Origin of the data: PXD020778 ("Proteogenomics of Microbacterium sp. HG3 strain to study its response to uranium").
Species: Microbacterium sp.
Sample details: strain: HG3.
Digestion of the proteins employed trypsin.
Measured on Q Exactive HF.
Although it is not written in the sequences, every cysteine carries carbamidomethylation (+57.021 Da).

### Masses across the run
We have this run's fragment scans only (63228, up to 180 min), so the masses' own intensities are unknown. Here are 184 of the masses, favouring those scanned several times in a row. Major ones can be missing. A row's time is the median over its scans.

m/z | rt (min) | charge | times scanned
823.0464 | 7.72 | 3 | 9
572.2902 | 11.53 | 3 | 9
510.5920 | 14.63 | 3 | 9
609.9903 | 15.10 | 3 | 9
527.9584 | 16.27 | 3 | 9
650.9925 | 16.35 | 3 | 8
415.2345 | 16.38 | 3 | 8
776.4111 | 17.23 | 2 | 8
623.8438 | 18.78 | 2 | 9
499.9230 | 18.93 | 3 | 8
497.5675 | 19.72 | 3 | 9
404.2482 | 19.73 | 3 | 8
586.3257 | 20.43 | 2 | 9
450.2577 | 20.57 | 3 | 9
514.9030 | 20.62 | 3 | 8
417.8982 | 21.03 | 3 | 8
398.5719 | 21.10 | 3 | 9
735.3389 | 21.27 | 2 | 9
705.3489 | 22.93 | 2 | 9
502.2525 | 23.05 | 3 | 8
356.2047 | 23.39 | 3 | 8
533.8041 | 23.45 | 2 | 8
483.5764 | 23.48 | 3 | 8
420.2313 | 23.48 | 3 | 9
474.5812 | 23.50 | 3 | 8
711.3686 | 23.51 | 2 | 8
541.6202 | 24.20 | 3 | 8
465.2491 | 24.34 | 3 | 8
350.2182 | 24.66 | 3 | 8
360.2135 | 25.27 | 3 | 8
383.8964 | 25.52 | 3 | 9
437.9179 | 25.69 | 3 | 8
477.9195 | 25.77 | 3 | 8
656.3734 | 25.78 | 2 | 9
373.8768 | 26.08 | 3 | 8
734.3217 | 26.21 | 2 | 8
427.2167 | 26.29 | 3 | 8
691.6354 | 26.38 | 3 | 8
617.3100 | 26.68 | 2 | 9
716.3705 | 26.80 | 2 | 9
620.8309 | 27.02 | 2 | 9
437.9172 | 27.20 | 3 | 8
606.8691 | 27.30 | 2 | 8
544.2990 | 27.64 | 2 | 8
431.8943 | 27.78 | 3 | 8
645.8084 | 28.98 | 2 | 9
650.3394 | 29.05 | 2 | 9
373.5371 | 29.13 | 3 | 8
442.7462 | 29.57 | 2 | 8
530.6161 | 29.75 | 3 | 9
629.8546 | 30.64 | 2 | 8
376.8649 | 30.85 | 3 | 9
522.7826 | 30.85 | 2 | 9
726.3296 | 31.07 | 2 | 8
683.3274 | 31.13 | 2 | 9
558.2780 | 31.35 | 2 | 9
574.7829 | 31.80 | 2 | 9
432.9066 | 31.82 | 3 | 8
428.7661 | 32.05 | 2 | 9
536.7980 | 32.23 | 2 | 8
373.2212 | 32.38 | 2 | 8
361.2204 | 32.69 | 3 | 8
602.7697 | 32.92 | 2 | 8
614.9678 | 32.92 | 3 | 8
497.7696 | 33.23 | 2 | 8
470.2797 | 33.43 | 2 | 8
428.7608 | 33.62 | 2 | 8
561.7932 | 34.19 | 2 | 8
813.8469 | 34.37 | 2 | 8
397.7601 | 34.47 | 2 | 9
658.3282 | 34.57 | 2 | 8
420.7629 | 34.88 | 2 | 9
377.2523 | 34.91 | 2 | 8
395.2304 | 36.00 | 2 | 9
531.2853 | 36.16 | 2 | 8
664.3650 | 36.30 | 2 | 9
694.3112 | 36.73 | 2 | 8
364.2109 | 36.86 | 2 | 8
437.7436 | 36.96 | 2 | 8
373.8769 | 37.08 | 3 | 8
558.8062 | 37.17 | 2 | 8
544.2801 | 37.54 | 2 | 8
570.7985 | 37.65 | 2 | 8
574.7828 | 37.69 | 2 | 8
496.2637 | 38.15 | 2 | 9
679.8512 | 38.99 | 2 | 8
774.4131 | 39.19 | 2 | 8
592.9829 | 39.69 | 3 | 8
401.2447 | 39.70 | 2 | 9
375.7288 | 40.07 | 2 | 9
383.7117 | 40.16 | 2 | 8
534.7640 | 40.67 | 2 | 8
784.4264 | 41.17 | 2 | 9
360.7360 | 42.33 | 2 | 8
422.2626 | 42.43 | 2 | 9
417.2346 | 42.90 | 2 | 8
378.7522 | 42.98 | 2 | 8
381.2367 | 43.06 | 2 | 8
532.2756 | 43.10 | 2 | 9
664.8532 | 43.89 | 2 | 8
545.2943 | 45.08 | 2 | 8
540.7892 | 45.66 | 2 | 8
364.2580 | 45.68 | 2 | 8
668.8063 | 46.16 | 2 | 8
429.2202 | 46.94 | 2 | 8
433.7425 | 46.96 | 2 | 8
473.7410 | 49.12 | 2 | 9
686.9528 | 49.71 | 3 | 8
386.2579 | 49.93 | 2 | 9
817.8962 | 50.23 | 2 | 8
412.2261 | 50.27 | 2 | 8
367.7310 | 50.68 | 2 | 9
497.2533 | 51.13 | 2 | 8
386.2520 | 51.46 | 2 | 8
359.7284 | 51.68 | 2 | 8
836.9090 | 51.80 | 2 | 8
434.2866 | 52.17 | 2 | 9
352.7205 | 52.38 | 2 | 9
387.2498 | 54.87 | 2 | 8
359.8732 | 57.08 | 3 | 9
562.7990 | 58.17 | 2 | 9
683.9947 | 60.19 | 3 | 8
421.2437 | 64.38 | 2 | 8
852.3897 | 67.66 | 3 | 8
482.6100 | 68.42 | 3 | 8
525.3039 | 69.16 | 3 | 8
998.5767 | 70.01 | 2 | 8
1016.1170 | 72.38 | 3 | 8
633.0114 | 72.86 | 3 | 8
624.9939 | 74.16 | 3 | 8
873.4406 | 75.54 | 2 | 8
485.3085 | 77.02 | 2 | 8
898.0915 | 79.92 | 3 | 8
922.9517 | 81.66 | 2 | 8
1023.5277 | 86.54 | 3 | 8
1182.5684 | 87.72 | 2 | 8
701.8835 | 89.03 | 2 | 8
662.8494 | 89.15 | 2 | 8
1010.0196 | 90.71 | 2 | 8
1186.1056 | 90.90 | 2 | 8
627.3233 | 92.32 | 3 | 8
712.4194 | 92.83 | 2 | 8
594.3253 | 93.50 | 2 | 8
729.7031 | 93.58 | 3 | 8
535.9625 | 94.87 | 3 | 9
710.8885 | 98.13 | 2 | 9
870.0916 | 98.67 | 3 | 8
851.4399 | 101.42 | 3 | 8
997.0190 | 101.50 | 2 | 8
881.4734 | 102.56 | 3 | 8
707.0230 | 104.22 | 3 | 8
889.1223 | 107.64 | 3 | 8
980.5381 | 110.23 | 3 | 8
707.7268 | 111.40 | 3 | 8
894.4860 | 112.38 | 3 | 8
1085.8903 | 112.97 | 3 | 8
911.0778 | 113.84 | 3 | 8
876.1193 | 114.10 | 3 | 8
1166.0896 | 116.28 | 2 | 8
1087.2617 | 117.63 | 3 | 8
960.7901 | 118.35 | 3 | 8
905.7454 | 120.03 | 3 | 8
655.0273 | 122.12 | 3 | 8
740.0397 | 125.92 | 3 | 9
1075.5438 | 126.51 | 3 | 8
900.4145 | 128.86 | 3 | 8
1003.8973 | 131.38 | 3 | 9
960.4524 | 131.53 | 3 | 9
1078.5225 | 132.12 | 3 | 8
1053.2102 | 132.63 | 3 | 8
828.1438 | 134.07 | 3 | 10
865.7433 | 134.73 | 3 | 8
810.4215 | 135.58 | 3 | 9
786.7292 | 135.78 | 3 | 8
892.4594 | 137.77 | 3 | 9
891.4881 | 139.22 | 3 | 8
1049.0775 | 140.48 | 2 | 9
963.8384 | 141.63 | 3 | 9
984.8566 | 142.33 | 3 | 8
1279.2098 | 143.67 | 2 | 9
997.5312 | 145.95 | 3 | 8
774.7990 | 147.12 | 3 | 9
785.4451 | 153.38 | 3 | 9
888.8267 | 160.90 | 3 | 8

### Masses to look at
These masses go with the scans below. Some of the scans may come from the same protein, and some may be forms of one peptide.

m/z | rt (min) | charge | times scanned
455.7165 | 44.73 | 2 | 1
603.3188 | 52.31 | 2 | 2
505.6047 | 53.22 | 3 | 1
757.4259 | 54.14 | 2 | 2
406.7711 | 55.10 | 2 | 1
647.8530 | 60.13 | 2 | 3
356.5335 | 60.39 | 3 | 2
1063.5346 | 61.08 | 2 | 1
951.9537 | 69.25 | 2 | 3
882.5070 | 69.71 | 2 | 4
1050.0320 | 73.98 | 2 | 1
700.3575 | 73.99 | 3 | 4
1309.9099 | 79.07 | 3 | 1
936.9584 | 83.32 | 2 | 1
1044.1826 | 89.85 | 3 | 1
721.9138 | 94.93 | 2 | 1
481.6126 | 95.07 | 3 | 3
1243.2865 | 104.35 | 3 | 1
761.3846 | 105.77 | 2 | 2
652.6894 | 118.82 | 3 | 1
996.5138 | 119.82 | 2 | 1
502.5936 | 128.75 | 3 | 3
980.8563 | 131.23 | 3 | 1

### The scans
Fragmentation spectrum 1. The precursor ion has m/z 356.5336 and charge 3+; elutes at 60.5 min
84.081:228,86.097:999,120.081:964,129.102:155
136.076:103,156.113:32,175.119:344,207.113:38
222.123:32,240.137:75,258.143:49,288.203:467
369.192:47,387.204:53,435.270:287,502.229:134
Interpreted peaks:
y1 +R: 175.119
y2 +L: 288.203
y3 +F: 435.270
b2 +EK: 258.143
b2-H2O: 240.137
b3-H2O: 387.204
b4-H2O: 502.229
Imm-K-NH3: 84.081
Imm-L/I: 86.097
Imm-F: 120.081
Potential peptides:
* EKFDLFLR (65%)
* EKFDIFLR (30%)
These differ only by I and L, which have the same mass.

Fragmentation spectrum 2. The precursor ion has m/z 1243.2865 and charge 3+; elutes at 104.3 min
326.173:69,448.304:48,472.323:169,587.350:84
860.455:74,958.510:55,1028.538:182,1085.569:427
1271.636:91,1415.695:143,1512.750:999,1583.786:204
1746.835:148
Interpreted peaks:
y4: 472.323
y5 +D: 587.350
y8 +SAD: 860.455
y10 +PA: 1028.538
y11 +G: 1085.569
y12 +W: 1271.636
y14 +GS: 1415.695
y15 +P: 1512.750
y16 +A: 1583.786
y17 +Y: 1746.835
b8: 958.510
internal LDP: 326.173
Potential peptides:
* ILDPVEKYWAAQGGPVEQYAPGSWGPASADDLLAR (90%)

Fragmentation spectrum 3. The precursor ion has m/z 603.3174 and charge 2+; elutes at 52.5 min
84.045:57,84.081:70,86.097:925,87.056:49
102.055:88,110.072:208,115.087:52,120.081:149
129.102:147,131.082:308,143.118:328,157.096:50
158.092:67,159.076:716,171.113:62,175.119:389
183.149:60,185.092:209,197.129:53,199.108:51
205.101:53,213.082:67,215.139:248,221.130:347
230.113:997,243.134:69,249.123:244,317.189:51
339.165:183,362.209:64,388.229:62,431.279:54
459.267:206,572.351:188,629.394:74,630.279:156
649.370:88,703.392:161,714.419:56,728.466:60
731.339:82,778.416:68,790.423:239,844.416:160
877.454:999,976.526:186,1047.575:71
Interpreted peaks:
y1 +R: 175.119
y3 +AA: 317.189
y4 +A: 388.229
y5 +A: 459.267
y6 +L: 572.351
y7 +M: 703.392
y8 +S: 790.423
y9 +S: 877.454
y10 +V: 976.526
b2 +SA: 159.076
b3 +A: 230.113
y1-NH3: 158.092
a2: 131.082
internal AV-CO: 143.118
internal AV: 171.113
Imm-L/I: 86.097
Potential peptides:
* SAAVSSMLAAAAR (99%)

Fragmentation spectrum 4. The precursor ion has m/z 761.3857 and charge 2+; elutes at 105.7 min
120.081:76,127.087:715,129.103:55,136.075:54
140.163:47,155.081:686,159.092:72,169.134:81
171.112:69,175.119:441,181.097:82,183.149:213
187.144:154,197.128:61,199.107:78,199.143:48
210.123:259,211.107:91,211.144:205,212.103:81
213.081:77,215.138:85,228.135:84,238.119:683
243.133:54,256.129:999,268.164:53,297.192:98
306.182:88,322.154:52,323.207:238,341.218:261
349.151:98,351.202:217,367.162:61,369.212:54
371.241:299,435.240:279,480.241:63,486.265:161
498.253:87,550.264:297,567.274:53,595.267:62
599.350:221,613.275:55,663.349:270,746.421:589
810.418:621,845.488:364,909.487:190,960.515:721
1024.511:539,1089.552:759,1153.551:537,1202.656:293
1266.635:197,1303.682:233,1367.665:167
Interpreted peaks:
y1 +R: 175.119
y2 +M[Oxidation]: 322.154
y3 +L: 435.240
y4 +D: 550.264
y5 +I: 663.349
y6 +F: 810.418
y7 +V: 909.487
y8 +D: 1024.511
y9 +E: 1153.551
y10 +L: 1266.635
b2 +GP: 155.081
b3 +T: 256.129
b4 +L: 369.212
b5 +E: 498.253
b6 +D: 613.275
y3-CH4SO: 371.241
y4-CH4SO: 486.265
y5-CH4SO: 599.350
y6-CH4SO: 746.421
y7-CH4SO: 845.488
y8-CH4SO: 960.515
y9-CH4SO: 1089.552
y11-CH4SO: 1303.682
b3-H2O: 238.119
b4-H2O: 351.202
b5-H2O: 480.241
b6-H2O: 595.267
a2: 127.087
a3: 228.135
a4: 341.218
internal PT-CO: 171.112
internal PT-H2O: 181.097
internal TL-CO: 187.144
internal TL-H2O: 197.128
internal PT: 199.107
internal TL: 215.138
internal LE: 243.133
Imm-F: 120.081
Potential peptides:
* GPTLEDVFIDLM[Oxidation]R (99%)

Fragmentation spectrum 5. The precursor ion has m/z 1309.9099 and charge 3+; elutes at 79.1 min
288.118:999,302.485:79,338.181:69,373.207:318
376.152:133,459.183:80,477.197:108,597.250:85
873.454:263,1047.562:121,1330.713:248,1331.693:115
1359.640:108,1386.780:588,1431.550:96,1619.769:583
Interpreted peaks:
y2 +YR: 338.181
y7: 873.454
y11: 1359.640
y13 +PY: 1619.769
b3 +TEG: 288.118
internal PDYT: 477.197
internal PPTDAD: 597.250
Potential peptides:
* TEGLPDYTPPTDADSM[Oxidation]GGGESNVPYWGQDGVHEIYR picked at isotope +1 (55%)
* something unlisted (45%)

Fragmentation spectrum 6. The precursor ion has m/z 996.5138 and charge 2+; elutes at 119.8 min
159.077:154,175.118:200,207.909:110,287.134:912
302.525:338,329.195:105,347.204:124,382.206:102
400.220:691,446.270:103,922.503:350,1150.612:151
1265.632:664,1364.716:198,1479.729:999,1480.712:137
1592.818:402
Interpreted peaks:
y1 +R: 175.118
y3 +TA: 347.204
y4 +V: 446.270
y8: 922.503
y10 +DL: 1150.612
y11 +D: 1265.632
y12 +V: 1364.716
y13 +D: 1479.729
y14 +I: 1592.818
b2 +SA: 159.077
b3 +Q: 287.134
b4 +L: 400.220
y3-H2O: 329.195
b4-H2O: 382.206
Potential peptides:
* SAQLIDVDDLAEYIVTAR (99%)

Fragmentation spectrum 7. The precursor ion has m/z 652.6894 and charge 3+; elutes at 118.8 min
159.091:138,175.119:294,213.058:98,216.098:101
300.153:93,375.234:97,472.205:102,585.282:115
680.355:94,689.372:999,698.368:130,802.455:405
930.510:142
Interpreted peaks:
y1 +R: 175.119
y3 +IS: 375.234
y6 +GAW: 689.372
y7 +L: 802.455
y8 +Q: 930.510
b5: 472.205
b6 +L: 585.282
b7 +I: 698.368
b7-H2O: 680.355
internal SQ: 216.098
internal DAL: 300.153
Imm-W: 159.091
Potential peptides:
* LGDDALILSQQLGAWISR (90%)

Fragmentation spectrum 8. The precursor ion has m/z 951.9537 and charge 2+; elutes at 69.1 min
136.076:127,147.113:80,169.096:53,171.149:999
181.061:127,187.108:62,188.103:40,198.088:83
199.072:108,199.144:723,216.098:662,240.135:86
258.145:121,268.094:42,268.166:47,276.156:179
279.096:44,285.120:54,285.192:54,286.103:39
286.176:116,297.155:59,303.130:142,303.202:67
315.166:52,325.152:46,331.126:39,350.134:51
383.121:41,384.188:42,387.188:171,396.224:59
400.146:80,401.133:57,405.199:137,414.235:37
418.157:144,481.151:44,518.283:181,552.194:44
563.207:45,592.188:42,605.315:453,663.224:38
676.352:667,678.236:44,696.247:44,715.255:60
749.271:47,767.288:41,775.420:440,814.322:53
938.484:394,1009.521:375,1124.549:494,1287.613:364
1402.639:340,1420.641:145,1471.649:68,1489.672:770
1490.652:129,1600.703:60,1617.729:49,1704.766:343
Interpreted peaks:
y1 +K: 147.113
y2 +E: 276.156
y3 +E: 405.199
y4 +L: 518.283
y5 +S: 605.315
y6 +A: 676.352
y7 +V: 775.420
y8 +Y: 938.484
y9 +A: 1009.521
y10 +D: 1124.549
y11 +Y: 1287.613
y12 +D: 1402.639
y13 +S: 1489.672
y14 +Q: 1617.729
y15 +S: 1704.766
b2 +VV: 199.144
b3 +S: 286.176
b4 +Q: 414.235
y2-H2O: 258.145
y3-H2O: 387.188
y13-H2O: 1471.649
y14-NH3: 1600.703
b3-H2O: 268.166
b4-H2O: 396.224
a2: 171.149
internal VS-H2O: 169.096
internal VS: 187.108
internal SQ-CO: 188.103
internal SQ-H2O: 198.088
internal SQ: 216.098
internal DY: 279.096
internal SQS-H2O: 285.120
internal VSQ-H2O: 297.155
internal SQS: 303.130
internal VSQ: 315.166
internal QSD: 331.126
internal YDA: 350.134
internal SQSD: 418.157
Imm-Y: 136.076
Potential peptides:
* VVSQSDYDAYVASLEEK (99%)

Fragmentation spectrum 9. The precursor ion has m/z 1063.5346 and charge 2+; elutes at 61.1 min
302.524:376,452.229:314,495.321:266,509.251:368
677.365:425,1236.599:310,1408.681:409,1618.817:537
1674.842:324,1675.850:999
Interpreted peaks:
y7: 677.365
y18: 1674.842
b4: 452.229
b5 +G: 509.251
Potential peptides:
* INSHGPIATGLSGEDAGLFGGR (60%)
* something unlisted (40%)

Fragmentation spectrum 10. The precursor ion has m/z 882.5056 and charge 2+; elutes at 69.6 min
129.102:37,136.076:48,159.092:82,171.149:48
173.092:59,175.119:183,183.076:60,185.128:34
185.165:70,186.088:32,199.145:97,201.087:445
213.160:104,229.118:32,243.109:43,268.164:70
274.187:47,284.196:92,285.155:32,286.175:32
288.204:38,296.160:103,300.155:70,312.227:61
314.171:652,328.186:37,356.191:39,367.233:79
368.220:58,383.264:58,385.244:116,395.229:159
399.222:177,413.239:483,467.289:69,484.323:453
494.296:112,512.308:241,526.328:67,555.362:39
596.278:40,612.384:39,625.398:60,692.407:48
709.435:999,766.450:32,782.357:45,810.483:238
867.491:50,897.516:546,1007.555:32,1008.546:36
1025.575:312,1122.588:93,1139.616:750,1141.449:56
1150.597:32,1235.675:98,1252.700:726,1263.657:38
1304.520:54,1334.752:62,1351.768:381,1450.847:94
Interpreted peaks:
y1 +R: 175.119
y2 +V: 274.187
y4 +PL: 484.323
y5 +A: 555.362
y6 +G: 612.384
y7 +P: 709.435
y8 +T: 810.483
y9 +S: 897.516
y10 +Q: 1025.575
y11 +N: 1139.616
y12 +L: 1252.700
y13 +V: 1351.768
y14 +V: 1450.847
b2 +EA: 201.087
b3 +I: 314.171
b4 +V: 413.239
b5 +V: 512.308
b6 +L: 625.398
b8 +NQ: 867.491
y7-NH3: 692.407
y10-H2O: 1007.555
y10-NH3: 1008.546
y11-NH3: 1122.588
y12-NH3: 1235.675
y13-NH3: 1334.752
b2-H2O: 183.076
b3-H2O: 296.160
b4-H2O: 395.229
b5-H2O: 494.296
b13-NH3: 1263.657
a2: 173.092
a3: 286.175
a4: 385.244
internal VV-CO: 171.149
internal AI: 185.128
internal IV-CO: 185.165
internal VV: 199.145
internal IV: 213.160
internal NQ: 243.109
internal AIV: 284.196
internal IVV: 312.227
internal LNQ: 356.191
internal AIVV: 383.264
Potential peptides:
* EAIVVLNQSTPGAPLVR (99%)

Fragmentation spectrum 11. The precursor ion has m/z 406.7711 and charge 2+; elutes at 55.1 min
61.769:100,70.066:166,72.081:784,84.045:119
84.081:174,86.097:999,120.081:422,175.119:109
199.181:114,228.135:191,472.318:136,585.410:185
Interpreted peaks:
y1 +R: 175.119
y4 +LAL: 472.318
y5 +L: 585.410
b3 +AGV: 228.135
Imm-V: 72.081
Imm-L/I: 86.097
Potential peptides:
* AGVLLALR (90%)

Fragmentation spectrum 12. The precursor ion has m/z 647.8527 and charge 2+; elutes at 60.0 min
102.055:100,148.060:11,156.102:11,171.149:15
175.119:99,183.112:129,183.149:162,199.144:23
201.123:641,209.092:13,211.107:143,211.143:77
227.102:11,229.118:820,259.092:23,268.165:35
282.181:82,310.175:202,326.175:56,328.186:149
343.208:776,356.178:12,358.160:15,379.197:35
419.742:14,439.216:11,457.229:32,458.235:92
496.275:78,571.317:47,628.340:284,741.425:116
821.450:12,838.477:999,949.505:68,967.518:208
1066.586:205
Interpreted peaks:
y1 +R: 175.119
y3 +PA: 343.208
y4 +D: 458.235
y5 +L: 571.317
y6 +G: 628.340
y7 +L: 741.425
y8 +P: 838.477
y8++: 419.742
y9 +E: 967.518
y10 +V: 1066.586
b2 +EV: 229.118
b3 +V: 328.186
b4 +E: 457.229
y8-NH3: 821.450
y9-H2O: 949.505
b2-H2O: 211.107
b3-H2O: 310.175
b4-H2O: 439.216
a1: 102.055
a2: 201.123
internal VV-CO: 171.149
internal PL-CO: 183.149
internal VV: 199.144
internal EP-H2O: 209.092
internal PL: 211.143
internal EP: 227.102
internal PLG: 268.165
internal PLGLD: 496.275
Potential peptides:
* EVVEPLGLDPAR (99%)

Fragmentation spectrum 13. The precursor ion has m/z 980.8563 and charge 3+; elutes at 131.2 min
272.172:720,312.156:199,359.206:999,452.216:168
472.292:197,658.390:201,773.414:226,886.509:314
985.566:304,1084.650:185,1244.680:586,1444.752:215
Interpreted peaks:
y2 +PR: 272.172
y3 +S: 359.206
y4 +L: 472.292
y6 +SV: 658.390
y7 +D: 773.414
y8 +L: 886.509
y9 +V: 985.566
y10 +V: 1084.650
y11 +C: 1244.680
internal PVD: 312.156
Potential peptides:
* TLPVDGTVVGDDVGAVGAACVVLDSVLSPR picked at isotope +2 (90%)

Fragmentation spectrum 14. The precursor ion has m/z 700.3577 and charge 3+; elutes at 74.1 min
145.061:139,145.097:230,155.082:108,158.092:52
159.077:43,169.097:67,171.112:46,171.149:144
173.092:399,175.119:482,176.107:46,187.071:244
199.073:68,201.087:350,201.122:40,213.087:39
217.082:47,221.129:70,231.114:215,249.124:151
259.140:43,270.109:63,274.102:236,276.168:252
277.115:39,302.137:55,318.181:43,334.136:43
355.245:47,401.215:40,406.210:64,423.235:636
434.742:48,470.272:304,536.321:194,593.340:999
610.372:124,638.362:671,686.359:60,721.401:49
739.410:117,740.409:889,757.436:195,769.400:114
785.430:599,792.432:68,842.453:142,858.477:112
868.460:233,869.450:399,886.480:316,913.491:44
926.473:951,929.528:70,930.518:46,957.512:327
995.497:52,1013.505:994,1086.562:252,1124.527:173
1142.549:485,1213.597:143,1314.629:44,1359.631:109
Interpreted peaks:
y1 +R: 175.119
y2 +T: 276.168
y3 +F: 423.235
y4 +I: 536.321
y5 +G: 593.340
y6 +F: 740.409
y7 +E: 869.450
y8 +G: 926.473
y9 +S: 1013.505
y10 +E: 1142.549
y12 +TA: 1314.629
b3 +VVR: 355.245
b4 +D: 470.272
b6 +PA: 638.362
b7 +F: 785.430
b8 +T: 886.480
b9 +A: 957.512
b10 +E: 1086.562
y1-NH3: 158.092
y2-NH3: 259.140
y3-NH3: 406.210
y9-H2O: 995.497
y10-H2O: 1124.527
b8-H2O: 868.460
b8-H2O++: 434.742
a2: 171.149
a7: 757.436
internal SG: 145.061
internal TA-CO: 145.097
internal TA-H2O: 155.082
internal GE-CO: 159.077
internal PA: 169.097
internal GI: 171.112
internal TA: 173.092
internal GE: 187.071
internal ES-H2O: 199.073
internal AE: 201.087
internal DP: 213.087
internal ES: 217.082
internal FT-CO: 221.129
internal FT-H2O: 231.114
internal FT: 249.124
internal ESG: 274.102
internal TAE: 302.137
internal FGI: 318.181
Potential peptides:
* VVRDPAFTAESGEFGIFTR (99%)

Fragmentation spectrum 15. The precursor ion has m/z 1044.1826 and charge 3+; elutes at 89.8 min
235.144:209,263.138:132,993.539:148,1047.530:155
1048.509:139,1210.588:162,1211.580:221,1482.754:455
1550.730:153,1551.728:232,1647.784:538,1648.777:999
Interpreted peaks:
y9: 993.539
y14: 1550.730
y15 +P: 1647.784
b9: 1047.530
b10 +Y: 1210.588
y14 M+1: 1551.728
y15 M+1: 1648.777
Potential peptides:
* KQWGALYEAYVATPPSEDEAATYIALDR picked at isotope +2 (60%)
* something unlisted (40%)

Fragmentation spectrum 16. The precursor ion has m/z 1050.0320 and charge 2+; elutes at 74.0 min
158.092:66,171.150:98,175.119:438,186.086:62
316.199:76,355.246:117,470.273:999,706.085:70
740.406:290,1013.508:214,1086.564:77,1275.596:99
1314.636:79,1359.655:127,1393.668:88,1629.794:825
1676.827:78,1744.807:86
Same neutral mass as scan 14, in a different charge state and at about the same time. Shared peaks include scan 14's b3, b4, b10, y1, y6, y9 and y12.
Interpreted peaks:
y1 +R: 175.119
y6: 740.406
y9 +SGE: 1013.508
y12 +TAE: 1314.636
y15 +PAF: 1629.794
y16 +D: 1744.807
b3 +VVR: 355.246
b4 +D: 470.273
b10: 1086.564
b13 +SGE: 1359.655
b16 +FGI: 1676.827
y1-NH3: 158.092
a2: 171.150
Potential peptides:
* VVRDPAFTAESGEFGIFTR (90%)

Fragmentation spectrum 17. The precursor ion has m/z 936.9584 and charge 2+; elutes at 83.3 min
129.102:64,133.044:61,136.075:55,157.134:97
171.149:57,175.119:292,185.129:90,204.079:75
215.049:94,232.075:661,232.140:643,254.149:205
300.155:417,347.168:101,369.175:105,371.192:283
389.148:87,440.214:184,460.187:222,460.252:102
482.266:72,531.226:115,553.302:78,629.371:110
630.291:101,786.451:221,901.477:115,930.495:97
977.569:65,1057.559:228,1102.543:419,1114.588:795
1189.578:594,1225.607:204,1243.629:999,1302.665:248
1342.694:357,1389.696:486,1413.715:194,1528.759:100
Interpreted peaks:
y1 +R: 175.119
y2 +G: 232.140
y3 +D: 347.168
y4 +I: 460.252
y8: 786.451
y9 +D: 901.477
y11 +GV: 1057.559
y12 +G: 1114.588
y13 +E: 1243.629
y14 +V: 1342.694
y16 +DA: 1528.759
b2 +AC: 232.075
b4 +LD: 460.187
b5 +A: 531.226
b6 +V: 630.291
y13-H2O: 1225.607
a2: 204.079
internal AI-CO: 157.134
internal AI: 185.129
internal LDA: 300.155
internal CLD: 389.148
Imm-C(cam): 133.044
Potential peptides:
* ACLDAVEGGVDAAAIIDGR (99%)

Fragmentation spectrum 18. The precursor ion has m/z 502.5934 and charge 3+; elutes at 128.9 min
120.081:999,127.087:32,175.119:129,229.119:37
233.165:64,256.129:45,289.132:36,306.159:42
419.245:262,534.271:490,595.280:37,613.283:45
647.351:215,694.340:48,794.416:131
Compared with scan 4, the neutral mass is about 16.00 Da lighter. Shared peaks include scan 4's b3, b6 and y1. Moved by the same mass: that scan's y2 to 306.159, y3 to 419.245, y4 to 534.271, y5 to 647.351, y6 to 794.416.
Interpreted peaks:
y1 +R: 175.119
y2 +M: 306.159
y3 +L: 419.245
y4 +D: 534.271
y5 +I: 647.351
y6 +F: 794.416
b3 +GPT: 256.129
b6 +LED: 613.283
y2-NH3: 289.132
b7-H2O: 694.340
a2: 127.087
internal ID: 229.119
Imm-F: 120.081
Potential peptides:
* GPTLEDVFIDLMR (99%)

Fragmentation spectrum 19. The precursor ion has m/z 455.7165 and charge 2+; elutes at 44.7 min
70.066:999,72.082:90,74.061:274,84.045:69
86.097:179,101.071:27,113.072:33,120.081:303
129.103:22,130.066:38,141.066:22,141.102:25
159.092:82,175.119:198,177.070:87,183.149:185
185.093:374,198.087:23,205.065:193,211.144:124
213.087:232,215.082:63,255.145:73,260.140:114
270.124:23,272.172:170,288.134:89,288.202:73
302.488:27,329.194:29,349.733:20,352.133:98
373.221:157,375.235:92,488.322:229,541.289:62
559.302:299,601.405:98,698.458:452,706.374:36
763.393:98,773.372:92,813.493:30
Interpreted peaks:
y1 +R: 175.119
y2 +P: 272.172
y3 +T: 373.221
y4 +W: 559.302
y5 +F: 706.374
y6 +G: 763.393
b2 +M[Oxidation]G: 205.065
b3 +F: 352.133
y2-NH3: 255.145
y4-H2O: 541.289
b2-CH4SO: 141.066
b3-CH4SO: 288.134
a2: 177.070
Imm-P: 70.066
Imm-T: 74.061
Imm-F: 120.081
Imm-W: 159.092
Potential peptides:
* M[Oxidation]GFWTPR (99%)

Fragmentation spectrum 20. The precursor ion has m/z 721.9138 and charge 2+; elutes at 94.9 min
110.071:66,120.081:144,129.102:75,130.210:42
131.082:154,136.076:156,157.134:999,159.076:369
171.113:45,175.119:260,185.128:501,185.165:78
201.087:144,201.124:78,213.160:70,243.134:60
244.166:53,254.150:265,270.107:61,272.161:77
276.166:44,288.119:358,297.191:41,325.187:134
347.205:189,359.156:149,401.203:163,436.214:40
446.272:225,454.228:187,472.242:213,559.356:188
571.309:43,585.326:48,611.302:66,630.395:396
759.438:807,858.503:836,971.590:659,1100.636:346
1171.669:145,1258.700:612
Interpreted peaks:
y1 +R: 175.119
y2 +T: 276.166
y3 +A: 347.205
y4 +V: 446.272
y5 +I: 559.356
y6 +A: 630.395
y7 +E: 759.438
y8 +V: 858.503
y9 +L: 971.590
y10 +E: 1100.636
y11 +A: 1171.669
y12 +S: 1258.700
b2 +AI: 185.128
b3 +S: 272.161
b5 +AE: 472.242
b6 +L: 585.326
b3-H2O: 254.150
b4-H2O: 325.187
b5-H2O: 454.228
a2: 157.134
a3: 244.166
internal SA-CO: 131.082
internal SA: 159.076
internal VA: 171.113
internal LV-CO: 185.165
internal AE: 201.087
internal IS: 201.124
internal LV: 213.160
internal EL: 243.134
internal SAE-H2O: 270.107
internal SAE: 288.119
internal ISAE: 401.203
Potential peptides:
* AISAELVEAIVATR (99%)

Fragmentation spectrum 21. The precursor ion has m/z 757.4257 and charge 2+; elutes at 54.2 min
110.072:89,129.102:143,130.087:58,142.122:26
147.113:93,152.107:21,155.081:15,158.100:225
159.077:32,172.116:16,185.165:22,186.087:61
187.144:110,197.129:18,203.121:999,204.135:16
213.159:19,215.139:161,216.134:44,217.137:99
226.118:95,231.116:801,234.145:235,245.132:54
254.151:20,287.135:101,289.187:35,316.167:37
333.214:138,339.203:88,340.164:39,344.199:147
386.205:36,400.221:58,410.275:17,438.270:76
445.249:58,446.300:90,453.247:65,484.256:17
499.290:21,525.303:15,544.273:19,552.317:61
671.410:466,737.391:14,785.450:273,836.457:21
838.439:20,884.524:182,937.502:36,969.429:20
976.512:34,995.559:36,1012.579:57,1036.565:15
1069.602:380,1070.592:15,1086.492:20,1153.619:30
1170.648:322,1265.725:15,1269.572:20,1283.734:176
Interpreted peaks:
y1 +K: 147.113
y2 +S: 234.145
y3 +V: 333.214
y4 +L: 446.300
y6 +PQ: 671.410
y7 +N: 785.450
y8 +V: 884.524
y9 +Q: 1012.579
y10 +G: 1069.602
y11 +T: 1170.648
y12 +L: 1283.734
b2 +MV: 231.116
b3 +L: 344.199
b4 +T: 445.249
y1-H2O: 129.102
y1-NH3: 130.087
y2-H2O: 216.134
y9-NH3: 995.559
y11-NH3: 1153.619
y12-H2O: 1265.725
b5-H2O: 484.256
a2: 203.121
internal TG: 159.077
internal VL-CO: 185.165
internal GQ: 186.087
internal LT-CO: 187.144
internal LT-H2O: 197.129
internal VL: 213.159
internal LT: 215.139
internal PQ: 226.118
internal TGQ: 287.135
internal PQL: 339.203
internal NPQ: 340.164
internal TGQV: 386.205
internal LTGQ: 400.221
internal PQLV: 438.270
internal NPQL: 453.247
internal PQLVS: 525.303
Potential peptides:
* MVLTGQVNPQLVSK (99%)

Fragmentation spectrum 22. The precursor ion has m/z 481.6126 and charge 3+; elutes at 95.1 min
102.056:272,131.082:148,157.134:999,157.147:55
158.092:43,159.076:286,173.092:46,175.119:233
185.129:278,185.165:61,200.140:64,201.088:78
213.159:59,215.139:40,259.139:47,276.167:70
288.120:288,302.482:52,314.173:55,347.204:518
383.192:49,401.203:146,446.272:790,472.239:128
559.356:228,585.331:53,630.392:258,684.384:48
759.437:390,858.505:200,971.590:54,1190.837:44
Same neutral mass as scan 20, in a different charge state and at about the same time. Recurring here: that scan's y2, y3, y4, y5, y6, y7, y8 and y9.
Interpreted peaks:
y1 +R: 175.119
y2 +T: 276.167
y3 +A: 347.204
y4 +V: 446.272
y5 +I: 559.356
y6 +A: 630.392
y7 +E: 759.437
y8 +V: 858.505
y9 +L: 971.590
b2 +AI: 185.129
b5 +SAE: 472.239
b6 +L: 585.331
y1-NH3: 158.092
y2-NH3: 259.139
a2: 157.134
internal SA-CO: 131.082
internal SA: 159.076
internal AT: 173.092
internal LV-CO: 185.165
internal AE: 201.088
internal LV: 213.159
internal SAE: 288.120
internal AEL: 314.173
internal ISAE: 401.203
Imm-E: 102.056
Potential peptides:
* AISAELVEAIVATR (95%)

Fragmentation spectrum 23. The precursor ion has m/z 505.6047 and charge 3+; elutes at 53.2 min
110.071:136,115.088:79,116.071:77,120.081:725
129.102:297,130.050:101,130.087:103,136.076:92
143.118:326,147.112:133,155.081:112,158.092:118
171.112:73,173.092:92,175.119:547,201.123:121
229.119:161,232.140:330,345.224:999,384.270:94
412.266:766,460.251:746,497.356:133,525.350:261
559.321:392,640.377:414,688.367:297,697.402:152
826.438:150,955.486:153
Interpreted peaks:
y1 +R: 175.119
y2 +G: 232.140
y3 +L: 345.224
y4 +D: 460.251
y5 +V: 559.321
y6 +E: 688.367
b4: 412.266
b5 +I: 525.350
b6 +D: 640.377
b7 +G: 697.402
b8 +E: 826.438
b9 +E: 955.486
y1-NH3: 158.092
a4: 384.270
a5: 497.356
internal LG-CO: 143.118
internal LG: 171.112
internal ID-CO: 201.123
internal ID: 229.119
Potential peptides:
* RGVVIDGEEVDLGR picked at isotope +1 (99%)

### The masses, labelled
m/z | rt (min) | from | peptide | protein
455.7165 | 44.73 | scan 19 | M[Oxidation]GFWTPR | -
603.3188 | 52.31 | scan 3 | SAAVSSMLAAAAR | ATP-binding cassette domain-containing protein (A0AAJ6AMQ3)
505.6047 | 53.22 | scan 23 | RGVVIDGEEVDLGR picked at isotope +1 | argB
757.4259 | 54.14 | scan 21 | MVLTGQVNPQLVSK | argB
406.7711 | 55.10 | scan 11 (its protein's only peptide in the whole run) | AGVLLALR | Transcriptional regulator (A0A4Y4B5W1) (rests on one peptide)
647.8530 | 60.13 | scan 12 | EVVEPLGLDPAR | -
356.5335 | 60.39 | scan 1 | EKFDLFLR (I or L uncertain) | Alkanal monooxygenase (A0A4Y4B109)
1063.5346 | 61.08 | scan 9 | INSHGPIATGLSGEDAGLFGGR (uncertain) | argB, if the peptide is right
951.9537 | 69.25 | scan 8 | VVSQSDYDAYVASLEEK | -
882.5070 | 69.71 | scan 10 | EAIVVLNQSTPGAPLVR | -
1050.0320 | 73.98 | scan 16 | VVRDPAFTAESGEFGIFTR | -
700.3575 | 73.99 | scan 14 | VVRDPAFTAESGEFGIFTR | -
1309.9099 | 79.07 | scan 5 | TEGLPDYTPPTDADSM[Oxidation]GGGESNVPYWGQDGVHEIYR picked at isotope +1 (uncertain) | -
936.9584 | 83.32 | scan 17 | ACLDAVEGGVDAAAIIDGR | argB
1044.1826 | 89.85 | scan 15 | KQWGALYEAYVATPPSEDEAATYIALDR picked at isotope +2 (uncertain) | -
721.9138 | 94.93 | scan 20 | AISAELVEAIVATR | -
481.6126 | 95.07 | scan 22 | AISAELVEAIVATR | -
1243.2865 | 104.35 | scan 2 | ILDPVEKYWAAQGGPVEQYAPGSWGPASADDLLAR | -
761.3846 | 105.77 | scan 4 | GPTLEDVFIDLM[Oxidation]R | ATP-binding cassette domain-containing protein (A0AAJ6AMQ3)
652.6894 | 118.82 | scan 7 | LGDDALILSQQLGAWISR | Putative phenylacetic acid degradation protein PaaC/phenylacetate-CoA oxygenase, PaaI subunit (A0A4Y4B3R9)
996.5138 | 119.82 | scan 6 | SAQLIDVDDLAEYIVTAR | -
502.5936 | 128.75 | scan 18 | GPTLEDVFIDLMR | ATP-binding cassette domain-containing protein (A0AAJ6AMQ3)
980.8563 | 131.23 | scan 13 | TLPVDGTVVGDDVGAVGAACVVLDSVLSPR picked at isotope +2 | -

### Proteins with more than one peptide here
- Scans 3, 4 and 18: 2 peptides of ATP-binding cassette domain-containing protein (PWF71_15430, A0AAJ6AMQ3, Microbacterium maritypicum). These scans cover residues 283-295 and 554-566 of its 666 residues.
- Scans 17, 21 and 23: 3 peptides of Acetylglutamate kinase (argB, A0ACD4B9X3, Microbacterium maritypicum). These scans cover residues 106-119, 143-156 and 259-277 of its 305 residues. Scan 9 may belong here too.